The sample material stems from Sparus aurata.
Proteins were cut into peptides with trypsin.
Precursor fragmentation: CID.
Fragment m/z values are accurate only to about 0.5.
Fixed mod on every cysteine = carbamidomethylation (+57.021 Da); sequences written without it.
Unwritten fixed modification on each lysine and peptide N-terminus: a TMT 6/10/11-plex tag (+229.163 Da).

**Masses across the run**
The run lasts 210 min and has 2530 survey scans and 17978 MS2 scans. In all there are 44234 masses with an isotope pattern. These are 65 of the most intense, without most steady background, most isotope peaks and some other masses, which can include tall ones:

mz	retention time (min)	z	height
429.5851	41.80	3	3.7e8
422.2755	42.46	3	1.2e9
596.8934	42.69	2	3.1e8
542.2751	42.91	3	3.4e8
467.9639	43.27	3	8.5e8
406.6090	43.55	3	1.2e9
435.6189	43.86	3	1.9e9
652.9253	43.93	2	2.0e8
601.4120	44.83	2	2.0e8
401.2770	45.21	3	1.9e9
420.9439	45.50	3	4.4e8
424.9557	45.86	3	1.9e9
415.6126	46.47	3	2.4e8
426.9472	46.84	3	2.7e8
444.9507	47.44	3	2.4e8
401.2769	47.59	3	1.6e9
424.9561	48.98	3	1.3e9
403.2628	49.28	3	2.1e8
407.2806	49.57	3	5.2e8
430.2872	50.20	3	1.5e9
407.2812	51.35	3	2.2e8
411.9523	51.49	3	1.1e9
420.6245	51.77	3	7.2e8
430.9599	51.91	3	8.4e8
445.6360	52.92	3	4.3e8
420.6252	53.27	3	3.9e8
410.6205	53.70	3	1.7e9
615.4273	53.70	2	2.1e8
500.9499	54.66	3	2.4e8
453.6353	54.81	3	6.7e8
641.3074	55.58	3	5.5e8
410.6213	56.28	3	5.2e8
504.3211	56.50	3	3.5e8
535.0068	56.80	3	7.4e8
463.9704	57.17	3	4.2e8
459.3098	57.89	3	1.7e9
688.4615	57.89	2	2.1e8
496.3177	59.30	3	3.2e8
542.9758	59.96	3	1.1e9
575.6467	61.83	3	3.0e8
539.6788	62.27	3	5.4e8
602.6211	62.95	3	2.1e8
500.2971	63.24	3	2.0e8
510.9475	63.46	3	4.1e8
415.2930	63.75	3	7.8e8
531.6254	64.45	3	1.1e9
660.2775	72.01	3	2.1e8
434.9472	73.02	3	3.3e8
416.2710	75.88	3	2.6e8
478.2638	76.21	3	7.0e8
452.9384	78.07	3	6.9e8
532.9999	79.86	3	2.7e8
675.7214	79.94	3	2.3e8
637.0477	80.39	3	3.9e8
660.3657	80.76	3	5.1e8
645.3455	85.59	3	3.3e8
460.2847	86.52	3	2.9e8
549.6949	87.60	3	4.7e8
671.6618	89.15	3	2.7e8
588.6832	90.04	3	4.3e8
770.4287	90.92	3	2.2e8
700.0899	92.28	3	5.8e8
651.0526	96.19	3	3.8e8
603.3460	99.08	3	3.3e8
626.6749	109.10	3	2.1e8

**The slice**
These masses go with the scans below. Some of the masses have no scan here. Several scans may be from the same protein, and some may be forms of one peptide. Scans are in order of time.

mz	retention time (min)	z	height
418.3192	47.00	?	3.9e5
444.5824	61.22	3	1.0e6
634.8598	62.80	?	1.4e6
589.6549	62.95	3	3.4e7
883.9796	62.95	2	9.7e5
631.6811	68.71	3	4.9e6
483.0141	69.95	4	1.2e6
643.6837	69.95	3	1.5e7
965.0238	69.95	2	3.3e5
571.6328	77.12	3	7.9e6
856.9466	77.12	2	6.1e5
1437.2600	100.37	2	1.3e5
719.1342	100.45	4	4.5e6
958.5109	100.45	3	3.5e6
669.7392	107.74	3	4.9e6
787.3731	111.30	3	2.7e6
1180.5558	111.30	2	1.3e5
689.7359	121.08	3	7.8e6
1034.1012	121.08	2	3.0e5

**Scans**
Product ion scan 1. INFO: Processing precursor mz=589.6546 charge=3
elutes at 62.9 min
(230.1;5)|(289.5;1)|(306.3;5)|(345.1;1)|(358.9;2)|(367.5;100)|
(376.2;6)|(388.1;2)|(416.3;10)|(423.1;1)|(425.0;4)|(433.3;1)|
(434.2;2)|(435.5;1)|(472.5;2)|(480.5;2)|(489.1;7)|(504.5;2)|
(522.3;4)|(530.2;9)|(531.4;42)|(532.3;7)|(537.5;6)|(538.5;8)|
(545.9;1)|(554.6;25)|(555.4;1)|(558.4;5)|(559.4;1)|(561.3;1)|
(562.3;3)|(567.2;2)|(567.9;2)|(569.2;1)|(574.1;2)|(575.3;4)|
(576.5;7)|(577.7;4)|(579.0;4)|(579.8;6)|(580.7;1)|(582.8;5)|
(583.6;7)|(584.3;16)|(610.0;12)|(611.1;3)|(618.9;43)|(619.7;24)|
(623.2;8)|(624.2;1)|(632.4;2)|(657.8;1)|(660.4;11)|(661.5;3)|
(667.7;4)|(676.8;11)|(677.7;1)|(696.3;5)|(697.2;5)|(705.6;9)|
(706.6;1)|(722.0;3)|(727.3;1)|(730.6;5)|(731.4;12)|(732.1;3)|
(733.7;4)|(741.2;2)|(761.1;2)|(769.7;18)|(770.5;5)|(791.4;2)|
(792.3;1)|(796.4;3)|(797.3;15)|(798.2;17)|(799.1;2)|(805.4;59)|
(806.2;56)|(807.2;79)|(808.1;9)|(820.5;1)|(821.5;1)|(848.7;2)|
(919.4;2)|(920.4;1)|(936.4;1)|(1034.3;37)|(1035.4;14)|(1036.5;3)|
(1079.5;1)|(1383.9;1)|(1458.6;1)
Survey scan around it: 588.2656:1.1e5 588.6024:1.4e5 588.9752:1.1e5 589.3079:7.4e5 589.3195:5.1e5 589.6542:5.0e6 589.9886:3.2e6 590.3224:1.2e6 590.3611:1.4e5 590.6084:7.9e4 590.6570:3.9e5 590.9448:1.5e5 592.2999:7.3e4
Ion assignments:
m/z 376.2: y1 +K
m/z 733.7: y2 +K
m/z 367.5: y2++
m/z 425.0: y3++ +D
m/z 489.1: y4++ +Q
m/z 554.6: y5++ +M
m/z 618.9: y6++ +E
m/z 676.8: y7++ +D
m/z 416.3: b2 +GE
m/z 531.4: b3 +D
m/z 660.4: b4 +E
m/z 791.4: b5 +M
m/z 919.4: b6 +Q
m/z 1034.3: b7 +D
m/z 696.3: b8++ +K
m/z 610.0: y6-H2O++
m/z 532.3: b3 13C
m/z 661.5: b4 13C
m/z 792.3: b5 13C
m/z 920.4: b6 13C
m/z 1035.4: b7 13C
Top candidate: GEDEMQDKK, probability 0.99

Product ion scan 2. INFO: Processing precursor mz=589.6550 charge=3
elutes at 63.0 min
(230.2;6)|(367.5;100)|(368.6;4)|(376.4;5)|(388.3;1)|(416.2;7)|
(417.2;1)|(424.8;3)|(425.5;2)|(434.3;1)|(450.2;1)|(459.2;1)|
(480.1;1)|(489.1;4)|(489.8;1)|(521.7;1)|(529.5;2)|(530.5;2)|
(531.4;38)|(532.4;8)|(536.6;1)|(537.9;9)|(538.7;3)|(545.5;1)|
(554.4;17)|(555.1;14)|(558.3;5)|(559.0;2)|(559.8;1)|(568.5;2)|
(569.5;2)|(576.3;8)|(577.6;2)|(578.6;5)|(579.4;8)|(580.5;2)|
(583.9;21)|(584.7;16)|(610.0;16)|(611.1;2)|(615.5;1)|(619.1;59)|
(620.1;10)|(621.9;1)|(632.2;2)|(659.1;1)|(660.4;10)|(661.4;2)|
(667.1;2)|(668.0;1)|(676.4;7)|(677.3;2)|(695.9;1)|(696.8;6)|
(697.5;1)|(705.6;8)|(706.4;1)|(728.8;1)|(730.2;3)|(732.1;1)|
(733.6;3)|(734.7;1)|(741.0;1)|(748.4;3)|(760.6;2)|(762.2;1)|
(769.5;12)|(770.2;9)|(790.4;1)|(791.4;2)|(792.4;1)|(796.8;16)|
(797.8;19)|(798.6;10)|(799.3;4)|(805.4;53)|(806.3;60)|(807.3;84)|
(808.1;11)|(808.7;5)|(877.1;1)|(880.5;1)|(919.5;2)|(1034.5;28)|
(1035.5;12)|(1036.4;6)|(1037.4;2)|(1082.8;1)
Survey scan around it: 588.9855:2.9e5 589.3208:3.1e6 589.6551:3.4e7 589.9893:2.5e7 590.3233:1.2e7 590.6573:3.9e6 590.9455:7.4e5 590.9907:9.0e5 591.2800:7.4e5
Same precursor as scan 1 and at about the same time. The peaks in common include scan 1's y1, y2, y2++, y3++, y4++, y5++, y6++ and y7++.
Ion assignments:
m/z 376.4: y1 +K
m/z 733.6: y2 +K
m/z 367.5: y2++
m/z 424.8: y3++ +D
m/z 489.1: y4++ +Q
m/z 554.4: y5++ +M
m/z 619.1: y6++ +E
m/z 676.4: y7++ +D
m/z 416.2: b2 +GE
m/z 531.4: b3 +D
m/z 660.4: b4 +E
m/z 791.4: b5 +M
m/z 919.5: b6 +Q
m/z 1034.5: b7 +D
m/z 610.0: y6-H2O++
m/z 583.9: parent-H2O+++
m/z 417.2: b2 13C
m/z 532.4: b3 13C
m/z 661.4: b4 13C
m/z 734.7: y2 13C
m/z 792.4: b5 13C
m/z 1035.5: b7 13C
Top candidate: GEDEMQDKK, probability 0.99

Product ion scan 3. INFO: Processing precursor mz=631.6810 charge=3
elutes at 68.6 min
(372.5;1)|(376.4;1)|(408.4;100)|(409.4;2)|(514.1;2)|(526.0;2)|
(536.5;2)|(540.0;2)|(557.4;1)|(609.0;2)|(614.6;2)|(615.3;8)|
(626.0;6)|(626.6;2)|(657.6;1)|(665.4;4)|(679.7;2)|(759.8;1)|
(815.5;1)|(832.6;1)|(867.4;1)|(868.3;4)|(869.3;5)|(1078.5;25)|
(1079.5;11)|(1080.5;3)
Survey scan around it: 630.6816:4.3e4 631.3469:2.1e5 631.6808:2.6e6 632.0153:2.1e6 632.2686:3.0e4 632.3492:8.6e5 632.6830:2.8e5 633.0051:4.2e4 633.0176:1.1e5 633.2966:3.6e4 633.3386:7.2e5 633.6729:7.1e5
Ion assignments:
m/z 536.5: y2 +CK
m/z 665.4: y3 +E
m/z 867.4: y5 +SD
m/z 1078.5: y7 +PN
m/z 408.4: b3++ +KLD
m/z 615.3: b7++
m/z 679.7: b8++ +E
m/z 626.0: parent-H2O+++
m/z 1079.5: y7 13C
Top candidate: KLDPNSDECK, probability 0.99

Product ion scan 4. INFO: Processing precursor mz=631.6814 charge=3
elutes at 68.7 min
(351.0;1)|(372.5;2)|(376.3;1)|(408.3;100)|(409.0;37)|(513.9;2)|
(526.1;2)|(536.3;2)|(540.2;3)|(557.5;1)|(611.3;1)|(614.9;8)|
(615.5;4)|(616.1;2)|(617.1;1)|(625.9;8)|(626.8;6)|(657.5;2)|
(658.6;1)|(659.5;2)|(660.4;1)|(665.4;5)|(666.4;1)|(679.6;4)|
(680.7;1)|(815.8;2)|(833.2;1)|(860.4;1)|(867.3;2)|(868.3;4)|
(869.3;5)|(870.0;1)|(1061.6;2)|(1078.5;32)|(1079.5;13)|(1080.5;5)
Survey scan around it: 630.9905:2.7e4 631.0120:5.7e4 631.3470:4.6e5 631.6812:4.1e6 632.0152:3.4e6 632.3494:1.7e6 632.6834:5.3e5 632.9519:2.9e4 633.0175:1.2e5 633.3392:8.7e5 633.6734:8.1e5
The same precursor as scan 3 and at about the same time. Recurring here: scan 3's b3++, b7++, b8++, y3 and y7.
Ion assignments:
m/z 665.4: y3 +ECK
m/z 1078.5: y7
m/z 408.3: b3++ +KLD
m/z 614.9: b7++
m/z 679.6: b8++ +E
m/z 625.9: parent-H2O+++
m/z 666.4: y3 13C
m/z 1079.5: y7 13C
Top candidate: KLDPNSDECK, probability 0.99

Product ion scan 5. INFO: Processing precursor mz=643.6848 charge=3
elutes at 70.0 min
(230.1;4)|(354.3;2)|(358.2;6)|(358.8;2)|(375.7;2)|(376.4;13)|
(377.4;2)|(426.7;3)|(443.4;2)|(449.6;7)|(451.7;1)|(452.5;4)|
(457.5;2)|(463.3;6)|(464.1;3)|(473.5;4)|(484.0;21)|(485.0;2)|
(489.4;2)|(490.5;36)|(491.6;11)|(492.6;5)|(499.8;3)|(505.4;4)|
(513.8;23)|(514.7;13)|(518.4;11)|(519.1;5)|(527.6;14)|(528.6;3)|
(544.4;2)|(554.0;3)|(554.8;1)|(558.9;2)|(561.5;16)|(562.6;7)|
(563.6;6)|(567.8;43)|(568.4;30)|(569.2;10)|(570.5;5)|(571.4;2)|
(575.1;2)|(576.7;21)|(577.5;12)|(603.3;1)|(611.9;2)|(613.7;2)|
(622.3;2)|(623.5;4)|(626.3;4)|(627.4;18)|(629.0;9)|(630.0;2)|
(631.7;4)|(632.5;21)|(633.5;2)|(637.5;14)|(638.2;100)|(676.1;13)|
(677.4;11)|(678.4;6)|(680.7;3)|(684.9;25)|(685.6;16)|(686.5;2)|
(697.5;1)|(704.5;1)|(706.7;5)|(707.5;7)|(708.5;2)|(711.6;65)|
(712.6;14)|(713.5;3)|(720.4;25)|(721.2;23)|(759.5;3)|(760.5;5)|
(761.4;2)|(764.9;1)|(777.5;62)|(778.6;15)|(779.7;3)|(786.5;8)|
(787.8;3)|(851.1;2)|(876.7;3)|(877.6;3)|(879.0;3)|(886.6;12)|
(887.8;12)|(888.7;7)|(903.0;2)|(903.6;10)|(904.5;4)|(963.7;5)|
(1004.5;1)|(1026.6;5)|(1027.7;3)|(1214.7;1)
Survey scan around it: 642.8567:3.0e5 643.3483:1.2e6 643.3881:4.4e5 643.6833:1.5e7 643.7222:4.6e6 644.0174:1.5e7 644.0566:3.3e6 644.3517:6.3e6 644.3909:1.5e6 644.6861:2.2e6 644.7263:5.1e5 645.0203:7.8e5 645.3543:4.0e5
Ion assignments:
m/z 376.4: y1 +K
m/z 490.5: y2 +N
m/z 561.5: y3 +A
m/z 777.5: y5 +ES
m/z 876.7: y6 +V
m/z 963.7: y7 +S
m/z 680.7: y11++
m/z 570.5: b3 +NII
m/z 707.5: b4 +H
m/z 484.0: b7++ +GSD
m/z 527.6: b8++ +S
m/z 576.7: b9++ +V
m/z 684.9: b11++ +ES
m/z 720.4: b12++ +A
m/z 759.5: y5-H2O
m/z 760.5: y5-NH3
m/z 518.4: b8-H2O++
m/z 567.8: b9-H2O++
m/z 632.5: b10-H2O++
m/z 676.1: b11-H2O++
m/z 711.6: b12-H2O++
m/z 377.4: y1 13C
m/z 491.6: y2 13C
m/z 562.6: y3 13C
m/z 571.4: b3 13C
m/z 708.5: b4 13C
m/z 761.4: y5-NH3 13C
m/z 778.6: y5 13C
Top candidate: NIIHGSDSVESANK, probability 0.99

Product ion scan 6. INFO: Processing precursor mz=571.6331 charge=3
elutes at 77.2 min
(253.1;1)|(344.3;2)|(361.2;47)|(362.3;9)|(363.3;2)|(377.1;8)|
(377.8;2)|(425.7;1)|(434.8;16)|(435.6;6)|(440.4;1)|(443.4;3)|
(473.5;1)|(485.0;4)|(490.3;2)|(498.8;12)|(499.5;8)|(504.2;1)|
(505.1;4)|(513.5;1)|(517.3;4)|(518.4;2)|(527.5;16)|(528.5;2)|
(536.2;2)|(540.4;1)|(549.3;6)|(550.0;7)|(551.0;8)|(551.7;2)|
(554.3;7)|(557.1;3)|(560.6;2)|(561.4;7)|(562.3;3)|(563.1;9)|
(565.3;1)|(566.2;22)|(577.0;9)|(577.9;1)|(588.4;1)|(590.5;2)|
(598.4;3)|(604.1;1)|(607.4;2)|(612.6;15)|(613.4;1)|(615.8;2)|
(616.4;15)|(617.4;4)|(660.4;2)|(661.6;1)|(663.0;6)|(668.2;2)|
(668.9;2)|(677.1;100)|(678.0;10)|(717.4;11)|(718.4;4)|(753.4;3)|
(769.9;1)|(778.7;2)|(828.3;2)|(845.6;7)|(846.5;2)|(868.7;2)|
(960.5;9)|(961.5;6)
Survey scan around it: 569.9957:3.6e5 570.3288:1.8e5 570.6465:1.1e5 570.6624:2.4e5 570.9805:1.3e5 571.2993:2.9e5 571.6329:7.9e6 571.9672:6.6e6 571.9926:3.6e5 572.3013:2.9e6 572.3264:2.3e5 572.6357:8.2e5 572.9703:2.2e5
Ion assignments:
m/z 361.2: y2 +WR
m/z 490.3: y3 +E
m/z 561.4: y4 +A
m/z 660.4: y5 +V
m/z 717.4: y6 +G
m/z 845.6: y7 +Q
m/z 960.5: y8 +D
m/z 549.3: y9++ +H
m/z 517.3: b3 +SVT
m/z 616.4: b4 +V
m/z 753.4: b5 +H
m/z 434.8: b6++ +D
m/z 498.8: b7++ +Q
m/z 527.5: b8++ +G
m/z 577.0: b9++ +V
m/z 612.6: b10++ +A
m/z 677.1: b11++ +E
m/z 598.4: b4-H2O
m/z 362.3: y2 13C
m/z 562.3: y4 13C
m/z 617.4: b4 13C
m/z 718.4: y6 13C
m/z 846.5: y7 13C
m/z 961.5: y8 13C
Top candidate: SVTVHDQGVAEWR, probability 0.99

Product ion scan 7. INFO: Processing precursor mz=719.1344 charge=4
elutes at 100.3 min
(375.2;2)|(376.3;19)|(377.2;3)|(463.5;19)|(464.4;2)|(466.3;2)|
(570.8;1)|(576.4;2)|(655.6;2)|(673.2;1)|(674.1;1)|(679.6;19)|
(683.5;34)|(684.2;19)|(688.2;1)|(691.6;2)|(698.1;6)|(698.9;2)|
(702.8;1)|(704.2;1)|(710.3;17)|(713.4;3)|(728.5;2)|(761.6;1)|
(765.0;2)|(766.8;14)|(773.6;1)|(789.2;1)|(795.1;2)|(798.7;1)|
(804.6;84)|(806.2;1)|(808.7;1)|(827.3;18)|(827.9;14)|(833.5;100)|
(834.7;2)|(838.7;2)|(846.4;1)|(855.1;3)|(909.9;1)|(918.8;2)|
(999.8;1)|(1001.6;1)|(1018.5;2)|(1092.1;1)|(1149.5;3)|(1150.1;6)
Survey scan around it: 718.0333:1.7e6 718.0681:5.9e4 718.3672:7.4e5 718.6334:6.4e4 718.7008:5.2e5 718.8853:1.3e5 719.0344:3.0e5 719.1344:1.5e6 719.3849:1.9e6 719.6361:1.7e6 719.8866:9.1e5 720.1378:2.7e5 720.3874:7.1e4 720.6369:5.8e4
Ion assignments:
m/z 376.3: y1 +K
m/z 463.5: y2 +S
m/z 855.1: b11++
m/z 918.8: b12++ +Q
m/z 1018.5: b14++ +QA
m/z 1149.5: b16++ +FD
m/z 377.2: y1 13C
m/z 464.4: y2 13C
Top candidate: KDTVDNSQQAYQQAFDISK, probability 0.99

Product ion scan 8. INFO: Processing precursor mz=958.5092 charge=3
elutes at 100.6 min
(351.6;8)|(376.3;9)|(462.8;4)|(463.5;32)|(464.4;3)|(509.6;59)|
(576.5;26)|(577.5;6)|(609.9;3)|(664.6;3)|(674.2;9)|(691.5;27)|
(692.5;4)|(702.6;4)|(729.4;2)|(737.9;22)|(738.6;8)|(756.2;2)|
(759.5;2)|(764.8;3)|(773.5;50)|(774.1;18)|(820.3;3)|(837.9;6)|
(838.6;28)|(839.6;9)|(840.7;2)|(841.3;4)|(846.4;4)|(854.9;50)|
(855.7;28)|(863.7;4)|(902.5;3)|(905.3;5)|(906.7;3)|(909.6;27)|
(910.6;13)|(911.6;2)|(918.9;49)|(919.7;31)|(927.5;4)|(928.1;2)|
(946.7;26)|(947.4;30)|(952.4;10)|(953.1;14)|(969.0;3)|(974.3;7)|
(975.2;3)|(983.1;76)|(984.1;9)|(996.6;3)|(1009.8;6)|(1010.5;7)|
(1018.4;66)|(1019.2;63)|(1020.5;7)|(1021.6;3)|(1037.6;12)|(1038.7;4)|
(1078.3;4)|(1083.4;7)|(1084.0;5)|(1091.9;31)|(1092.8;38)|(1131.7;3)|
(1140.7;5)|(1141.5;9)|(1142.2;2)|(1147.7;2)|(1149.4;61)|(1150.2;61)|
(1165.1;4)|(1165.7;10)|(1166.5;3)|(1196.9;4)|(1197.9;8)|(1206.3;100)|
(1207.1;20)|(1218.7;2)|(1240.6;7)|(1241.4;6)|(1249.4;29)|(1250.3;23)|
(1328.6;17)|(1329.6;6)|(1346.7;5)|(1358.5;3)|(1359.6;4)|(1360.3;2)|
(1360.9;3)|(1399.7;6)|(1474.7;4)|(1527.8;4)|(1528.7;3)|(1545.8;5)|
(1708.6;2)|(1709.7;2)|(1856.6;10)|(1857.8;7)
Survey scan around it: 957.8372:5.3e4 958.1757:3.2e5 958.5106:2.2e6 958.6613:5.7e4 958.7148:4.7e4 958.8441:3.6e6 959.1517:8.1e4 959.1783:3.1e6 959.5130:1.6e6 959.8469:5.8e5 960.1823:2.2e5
The same neutral mass as scan 7, at another charge and at about the same time. Shared peaks include scan 7's b11++, b12++, b14++, b16++, y1 and y2.
Ion assignments:
m/z 376.3: y1 +K
m/z 463.5: y2 +S
m/z 576.5: y3 +I
m/z 691.5: y4 +D
m/z 838.6: y5 +F
m/z 909.6: y6 +A
m/z 1037.6: y7 +Q
m/z 1165.7: y8 +Q
m/z 1328.6: y9 +Y
m/z 702.6: b2 +KD
m/z 902.5: b4 +TV
m/z 509.6: b5++ +D
m/z 1131.7: b6 +N
m/z 1218.7: b7 +S
m/z 609.9: b7++
m/z 1346.7: b8 +Q
m/z 674.2: b8++
m/z 737.9: b9++ +Q
m/z 1545.8: b10 +A
m/z 773.5: b10++
m/z 854.9: b11++ +Y
m/z 918.9: b12++ +Q
m/z 983.1: b13++ +Q
m/z 1018.4: b14++ +A
m/z 1091.9: b15++ +F
m/z 1149.4: b16++ +D
m/z 1206.3: b17++ +I
m/z 1147.7: y8-H2O
m/z 464.4: y2 13C
m/z 577.5: y3 13C
m/z 692.5: y4 13C
m/z 839.6: y5 13C
m/z 910.6: y6 13C
m/z 1038.7: y7 13C
m/z 1329.6: y9 13C
Top candidate: KDTVDNSQQAYQQAFDISK, probability 0.99

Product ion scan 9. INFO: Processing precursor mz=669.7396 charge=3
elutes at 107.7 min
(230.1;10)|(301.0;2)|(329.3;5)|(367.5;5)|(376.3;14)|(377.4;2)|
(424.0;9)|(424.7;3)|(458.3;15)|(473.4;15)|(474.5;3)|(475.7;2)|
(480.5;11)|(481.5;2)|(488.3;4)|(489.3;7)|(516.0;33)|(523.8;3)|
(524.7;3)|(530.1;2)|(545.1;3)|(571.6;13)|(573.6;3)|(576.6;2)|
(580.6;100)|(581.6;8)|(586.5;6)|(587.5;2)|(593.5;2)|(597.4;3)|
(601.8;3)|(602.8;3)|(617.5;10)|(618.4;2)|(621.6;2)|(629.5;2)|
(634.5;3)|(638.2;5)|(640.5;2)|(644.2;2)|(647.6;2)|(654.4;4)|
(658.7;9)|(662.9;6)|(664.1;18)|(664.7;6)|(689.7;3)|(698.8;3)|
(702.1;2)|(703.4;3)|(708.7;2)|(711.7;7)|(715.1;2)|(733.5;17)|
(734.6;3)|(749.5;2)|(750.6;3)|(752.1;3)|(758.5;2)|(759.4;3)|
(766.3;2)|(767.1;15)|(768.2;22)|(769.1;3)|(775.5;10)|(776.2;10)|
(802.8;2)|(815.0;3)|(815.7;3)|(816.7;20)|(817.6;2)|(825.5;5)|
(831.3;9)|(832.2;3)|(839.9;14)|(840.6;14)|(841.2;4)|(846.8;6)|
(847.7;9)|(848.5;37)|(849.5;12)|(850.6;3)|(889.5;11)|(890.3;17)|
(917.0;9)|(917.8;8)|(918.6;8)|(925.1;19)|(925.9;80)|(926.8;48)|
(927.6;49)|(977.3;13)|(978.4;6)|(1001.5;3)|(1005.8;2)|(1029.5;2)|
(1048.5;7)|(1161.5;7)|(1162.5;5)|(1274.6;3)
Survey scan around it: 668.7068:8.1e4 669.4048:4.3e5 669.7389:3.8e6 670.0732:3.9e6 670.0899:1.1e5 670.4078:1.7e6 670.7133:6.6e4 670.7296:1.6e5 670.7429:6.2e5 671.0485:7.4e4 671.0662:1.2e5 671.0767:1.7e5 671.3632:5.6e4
Ion assignments:
m/z 376.3: y1 +K
m/z 733.5: y2 +K
m/z 846.8: y3 +I
m/z 424.0: y3++
m/z 516.0: y5++ +AL
m/z 580.6: y6++ +E
m/z 775.5: y9++ +QFD
m/z 839.9: y10++ +E
m/z 329.3: b1 +V
m/z 458.3: b2 +E
m/z 586.5: b3 +Q
m/z 848.5: b5 +FD
m/z 424.7: b5++
m/z 489.3: b6++ +E
m/z 1048.5: b7 +A
m/z 1274.6: b9 +LI
m/z 816.7: b10++ +K
m/z 571.6: y6-H2O++
m/z 831.3: y10-H2O++
m/z 480.5: y4++ or b6-H2O++
m/z 664.1: parent-H2O+++
m/z 377.4: y1 13C
m/z 587.5: b3 13C
m/z 734.6: y2 13C
m/z 849.5: b5 13C
Top candidate: VEQFDEALIKK, probability 0.99

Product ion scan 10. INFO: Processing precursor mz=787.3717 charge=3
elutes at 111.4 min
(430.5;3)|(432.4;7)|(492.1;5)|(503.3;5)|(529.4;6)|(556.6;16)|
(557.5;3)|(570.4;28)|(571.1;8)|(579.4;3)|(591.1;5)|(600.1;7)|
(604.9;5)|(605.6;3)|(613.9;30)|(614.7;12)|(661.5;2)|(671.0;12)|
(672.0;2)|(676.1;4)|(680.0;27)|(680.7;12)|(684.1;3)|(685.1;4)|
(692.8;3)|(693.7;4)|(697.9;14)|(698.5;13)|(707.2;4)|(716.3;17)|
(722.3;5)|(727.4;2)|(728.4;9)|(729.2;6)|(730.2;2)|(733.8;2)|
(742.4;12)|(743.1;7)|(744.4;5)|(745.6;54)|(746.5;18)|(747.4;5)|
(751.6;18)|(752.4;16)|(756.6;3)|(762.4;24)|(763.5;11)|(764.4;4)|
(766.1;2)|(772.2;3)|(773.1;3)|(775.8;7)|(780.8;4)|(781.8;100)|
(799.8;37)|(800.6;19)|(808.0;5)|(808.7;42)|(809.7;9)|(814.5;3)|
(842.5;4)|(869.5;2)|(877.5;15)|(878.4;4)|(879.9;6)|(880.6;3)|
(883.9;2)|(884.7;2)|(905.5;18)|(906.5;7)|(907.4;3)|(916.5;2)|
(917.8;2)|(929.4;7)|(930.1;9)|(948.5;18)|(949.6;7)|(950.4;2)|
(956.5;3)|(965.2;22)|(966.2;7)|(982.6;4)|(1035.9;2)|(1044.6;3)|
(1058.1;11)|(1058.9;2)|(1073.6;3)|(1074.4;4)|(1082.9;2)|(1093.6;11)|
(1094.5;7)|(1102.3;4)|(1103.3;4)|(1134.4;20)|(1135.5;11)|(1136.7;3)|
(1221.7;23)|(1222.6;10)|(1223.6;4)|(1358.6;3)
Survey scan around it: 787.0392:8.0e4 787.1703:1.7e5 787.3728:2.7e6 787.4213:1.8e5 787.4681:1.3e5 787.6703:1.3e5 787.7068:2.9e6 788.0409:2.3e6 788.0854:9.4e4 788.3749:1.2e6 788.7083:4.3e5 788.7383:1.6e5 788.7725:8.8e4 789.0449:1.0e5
Ion assignments:
m/z 503.3: y4
m/z 762.4: y6 +CV
m/z 877.5: y7 +D
m/z 948.5: y8 +A
m/z 1134.4: y9 +W
m/z 1221.7: y10 +S
m/z 1358.6: y11 +H
m/z 680.0: y11++
m/z 728.4: y12++ +P
m/z 808.7: y13++ +C
m/z 916.5: y15++ +TD
m/z 529.4: b3 +SIV
m/z 745.6: b5 +TD
m/z 905.5: b6 +C
m/z 570.4: b8++ +PH
m/z 613.9: b9++ +S
m/z 742.4: b11++ +WA
m/z 799.8: b12++ +D
m/z 879.9: b13++ +C
m/z 965.2: b15++ +VA
m/z 1058.1: b16++ +W
m/z 1093.6: b17++ +A
m/z 744.4: y6-H2O
m/z 671.0: y11-H2O++
m/z 727.4: b5-H2O
m/z 697.9: b10-H2O++
m/z 781.8: parent-H2O+++
m/z 746.5: b5 13C
m/z 763.5: y6 13C
m/z 878.4: y7 13C
m/z 906.5: b6 13C
m/z 949.6: y8 13C
m/z 1135.5: y9 13C
m/z 1222.6: y10 13C
Top candidate: SIVTDCPHSWADCVAWAR, probability 0.99

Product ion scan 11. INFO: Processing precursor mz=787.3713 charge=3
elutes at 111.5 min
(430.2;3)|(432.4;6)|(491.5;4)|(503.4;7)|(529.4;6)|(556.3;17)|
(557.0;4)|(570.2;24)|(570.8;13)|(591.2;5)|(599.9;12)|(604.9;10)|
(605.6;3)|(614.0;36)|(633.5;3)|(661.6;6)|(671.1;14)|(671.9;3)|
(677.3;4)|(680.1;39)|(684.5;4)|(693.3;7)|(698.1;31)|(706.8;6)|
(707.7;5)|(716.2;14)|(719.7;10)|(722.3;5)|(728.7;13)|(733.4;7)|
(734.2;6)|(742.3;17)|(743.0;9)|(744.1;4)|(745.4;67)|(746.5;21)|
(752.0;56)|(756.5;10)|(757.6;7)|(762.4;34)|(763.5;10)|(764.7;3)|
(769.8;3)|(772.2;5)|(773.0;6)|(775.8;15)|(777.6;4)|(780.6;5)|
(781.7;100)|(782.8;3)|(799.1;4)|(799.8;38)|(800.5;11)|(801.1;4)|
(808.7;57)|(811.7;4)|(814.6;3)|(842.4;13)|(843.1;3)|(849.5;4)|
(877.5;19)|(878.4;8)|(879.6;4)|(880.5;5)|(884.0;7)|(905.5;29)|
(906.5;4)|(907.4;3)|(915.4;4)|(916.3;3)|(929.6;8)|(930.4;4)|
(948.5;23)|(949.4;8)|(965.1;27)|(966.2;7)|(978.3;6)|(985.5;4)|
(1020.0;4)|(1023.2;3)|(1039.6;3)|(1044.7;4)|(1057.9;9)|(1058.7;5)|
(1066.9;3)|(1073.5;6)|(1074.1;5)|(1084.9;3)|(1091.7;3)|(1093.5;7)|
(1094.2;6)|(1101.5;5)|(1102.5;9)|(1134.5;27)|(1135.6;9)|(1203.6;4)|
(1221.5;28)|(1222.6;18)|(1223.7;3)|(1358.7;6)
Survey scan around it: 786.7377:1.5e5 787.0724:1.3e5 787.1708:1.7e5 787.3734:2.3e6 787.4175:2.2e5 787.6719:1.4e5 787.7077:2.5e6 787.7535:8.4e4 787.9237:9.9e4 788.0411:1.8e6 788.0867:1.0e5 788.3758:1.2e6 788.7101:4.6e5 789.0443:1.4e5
The same precursor as scan 10 and at about the same time. Recurring here: that scan's y7, y8, y9, y10, y11, y11++, y12++ and y13++.
Ion assignments:
m/z 432.4: y3 +WAR
m/z 503.4: y4 +A
m/z 762.4: y6 +CV
m/z 877.5: y7 +D
m/z 948.5: y8 +A
m/z 1134.5: y9 +W
m/z 1221.5: y10 +S
m/z 1358.7: y11 +H
m/z 680.1: y11++
m/z 728.7: y12++ +P
m/z 808.7: y13++ +C
m/z 529.4: b3 +SIV
m/z 745.4: b5 +TD
m/z 905.5: b6 +C
m/z 570.2: b8++ +PH
m/z 614.0: b9++ +S
m/z 742.3: b11++ +WA
m/z 799.8: b12++ +D
m/z 929.6: b14++ +CV
m/z 965.1: b15++ +A
m/z 1057.9: b16++ +W
m/z 671.1: y11-H2O++
m/z 604.9: b9-H2O++
m/z 698.1: b10-H2O++
m/z 781.7: parent-H2O+++
m/z 746.5: b5 13C
m/z 763.5: y6 13C
m/z 878.4: y7 13C
m/z 906.5: b6 13C
m/z 949.4: y8 13C
m/z 1135.6: y9 13C
m/z 1222.6: y10 13C
Top candidate: SIVTDCPHSWADCVAWAR, probability 0.99

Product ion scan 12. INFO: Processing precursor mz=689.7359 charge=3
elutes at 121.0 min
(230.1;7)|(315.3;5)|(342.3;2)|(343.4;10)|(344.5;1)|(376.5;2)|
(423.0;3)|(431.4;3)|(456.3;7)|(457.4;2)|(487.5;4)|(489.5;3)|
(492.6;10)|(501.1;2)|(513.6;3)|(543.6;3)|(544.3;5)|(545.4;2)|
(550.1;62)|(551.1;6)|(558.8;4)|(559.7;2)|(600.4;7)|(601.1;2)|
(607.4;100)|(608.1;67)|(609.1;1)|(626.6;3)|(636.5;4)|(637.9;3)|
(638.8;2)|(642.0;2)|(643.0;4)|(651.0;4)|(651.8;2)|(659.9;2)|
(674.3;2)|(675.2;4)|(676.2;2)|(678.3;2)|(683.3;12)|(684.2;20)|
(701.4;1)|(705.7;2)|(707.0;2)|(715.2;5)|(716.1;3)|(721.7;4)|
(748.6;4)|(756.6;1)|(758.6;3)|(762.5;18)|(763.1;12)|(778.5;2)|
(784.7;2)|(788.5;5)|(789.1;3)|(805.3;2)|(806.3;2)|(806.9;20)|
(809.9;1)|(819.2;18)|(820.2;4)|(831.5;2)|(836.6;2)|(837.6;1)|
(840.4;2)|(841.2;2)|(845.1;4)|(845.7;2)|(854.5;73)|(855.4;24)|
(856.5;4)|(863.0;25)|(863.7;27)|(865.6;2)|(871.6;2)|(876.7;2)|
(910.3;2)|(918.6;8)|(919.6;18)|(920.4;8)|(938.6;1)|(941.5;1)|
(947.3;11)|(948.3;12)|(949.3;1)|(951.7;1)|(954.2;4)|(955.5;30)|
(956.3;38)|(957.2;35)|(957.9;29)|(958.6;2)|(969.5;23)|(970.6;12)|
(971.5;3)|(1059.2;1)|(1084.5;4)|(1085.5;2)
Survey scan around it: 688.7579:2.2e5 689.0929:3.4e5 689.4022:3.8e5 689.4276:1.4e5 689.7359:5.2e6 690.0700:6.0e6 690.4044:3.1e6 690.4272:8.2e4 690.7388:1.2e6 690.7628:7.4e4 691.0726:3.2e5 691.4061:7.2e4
Ion assignments:
m/z 431.4: y4
m/z 544.3: y5 +I
m/z 969.5: y8 +DYF
m/z 1084.5: y9 +D
m/z 806.9: y12++ +GLK
m/z 863.0: y13++ +L
m/z 343.4: b1 +I
m/z 456.3: b2 +L
m/z 626.6: b4 +GL
m/z 492.6: b5++ +K
m/z 550.1: b6++ +D
m/z 607.4: b7++ +D
m/z 762.5: b9++ +YF
m/z 819.2: b10++ +I
m/z 918.6: b12++ +AQ
m/z 947.3: b13++ +G
m/z 315.3: a1
m/z 854.5: y7 or b11++
m/z 457.4: b2 13C
m/z 545.4: y5 13C
m/z 970.6: y8 13C
m/z 1085.5: y9 13C
Top candidate: ILGLKDDYFIAQGR, probability 0.99

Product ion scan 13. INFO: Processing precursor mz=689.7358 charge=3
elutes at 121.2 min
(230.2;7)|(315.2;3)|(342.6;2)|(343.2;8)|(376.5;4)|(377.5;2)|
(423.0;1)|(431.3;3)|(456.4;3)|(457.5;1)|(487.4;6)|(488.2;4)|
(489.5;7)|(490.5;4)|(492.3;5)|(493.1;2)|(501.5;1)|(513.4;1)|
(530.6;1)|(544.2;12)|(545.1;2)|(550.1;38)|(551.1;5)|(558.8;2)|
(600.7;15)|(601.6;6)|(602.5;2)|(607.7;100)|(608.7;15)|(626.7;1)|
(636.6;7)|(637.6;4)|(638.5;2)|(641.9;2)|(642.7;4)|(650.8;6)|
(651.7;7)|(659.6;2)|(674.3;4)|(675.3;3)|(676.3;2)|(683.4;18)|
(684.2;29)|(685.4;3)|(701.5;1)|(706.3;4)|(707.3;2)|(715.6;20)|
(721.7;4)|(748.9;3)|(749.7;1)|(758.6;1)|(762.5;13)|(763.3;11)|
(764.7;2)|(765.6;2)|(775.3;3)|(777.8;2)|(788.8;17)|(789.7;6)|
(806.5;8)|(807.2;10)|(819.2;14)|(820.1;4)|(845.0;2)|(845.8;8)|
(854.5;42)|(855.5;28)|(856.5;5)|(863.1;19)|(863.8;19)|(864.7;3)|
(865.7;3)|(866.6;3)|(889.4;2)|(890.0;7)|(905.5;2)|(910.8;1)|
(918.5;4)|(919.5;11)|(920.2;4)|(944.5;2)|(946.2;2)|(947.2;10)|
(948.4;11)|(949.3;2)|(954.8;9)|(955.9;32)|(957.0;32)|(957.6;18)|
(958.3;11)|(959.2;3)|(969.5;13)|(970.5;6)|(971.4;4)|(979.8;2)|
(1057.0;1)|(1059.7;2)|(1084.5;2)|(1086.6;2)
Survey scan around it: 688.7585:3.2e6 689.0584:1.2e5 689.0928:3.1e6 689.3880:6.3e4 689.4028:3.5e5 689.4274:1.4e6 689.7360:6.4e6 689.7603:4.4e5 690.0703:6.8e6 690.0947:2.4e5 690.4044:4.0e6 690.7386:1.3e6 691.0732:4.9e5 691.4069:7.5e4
Same precursor as scan 12 and at about the same time. Shared peaks include that scan's b10++, b13++, y4, y5, y8, y9, y12++ and y13++.
Ion assignments:
m/z 431.3: y4
m/z 544.2: y5 +I
m/z 969.5: y8 +DYF
m/z 1084.5: y9 +D
m/z 806.5: y12++ +GLK
m/z 863.1: y13++ +L
m/z 456.4: b2 +IL
m/z 550.1: b6++
m/z 607.7: b7++ +D
m/z 762.5: b9++ +YF
m/z 819.2: b10++ +I
m/z 947.2: b13++ +AQG
m/z 315.2: a1
m/z 854.5: y7 or b11++
m/z 545.1: y5 13C
m/z 970.5: y8 13C
Top candidate: ILGLKDDYFIAQGR, probability 0.99

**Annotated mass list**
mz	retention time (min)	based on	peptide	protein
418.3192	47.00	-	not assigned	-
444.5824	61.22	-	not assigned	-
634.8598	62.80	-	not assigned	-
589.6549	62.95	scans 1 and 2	GEDEMQDKK	RSPH9
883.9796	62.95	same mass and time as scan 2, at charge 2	GEDEMQDKK	RSPH9
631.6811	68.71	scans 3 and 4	KLDPNSDECK	EEF1G
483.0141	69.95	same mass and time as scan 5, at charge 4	NIIHGSDSVESANK	Nucleoside diphosphate kinase (A0A671VSM6)
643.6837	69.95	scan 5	NIIHGSDSVESANK	Nucleoside diphosphate kinase (A0A671VSM6)
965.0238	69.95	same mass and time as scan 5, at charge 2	NIIHGSDSVESANK	Nucleoside diphosphate kinase (A0A671VSM6)
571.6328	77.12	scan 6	SVTVHDQGVAEWR	uba1
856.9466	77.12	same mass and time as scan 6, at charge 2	SVTVHDQGVAEWR	uba1
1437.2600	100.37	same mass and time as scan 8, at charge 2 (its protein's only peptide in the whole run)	KDTVDNSQQAYQQAFDISK	YWHAB (rests on one peptide)
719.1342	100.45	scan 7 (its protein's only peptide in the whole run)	KDTVDNSQQAYQQAFDISK	YWHAB (rests on one peptide)
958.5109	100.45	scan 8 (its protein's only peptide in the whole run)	KDTVDNSQQAYQQAFDISK	YWHAB (rests on one peptide)
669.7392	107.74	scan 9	VEQFDEALIKK	uba1
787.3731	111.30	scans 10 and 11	SIVTDCPHSWADCVAWAR	uba1
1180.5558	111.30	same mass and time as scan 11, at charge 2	SIVTDCPHSWADCVAWAR	uba1
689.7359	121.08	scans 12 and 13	ILGLKDDYFIAQGR	RSPH9
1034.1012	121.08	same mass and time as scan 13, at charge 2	ILGLKDDYFIAQGR	RSPH9

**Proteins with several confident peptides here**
- Scans 1, 2, 12 and 13: 2 peptides of Radial spoke head protein 9 homolog (RSPH9, A0A671WX49). These scans cover residues 50-72 of its 274 residues.
- Scans 6, 9, 10 and 11: 3 peptides of E1 ubiquitin-activating enzyme (uba1, A0A671UQN0). These scans cover residues 131-143, 408-418 and 727-744 of its 1090 residues.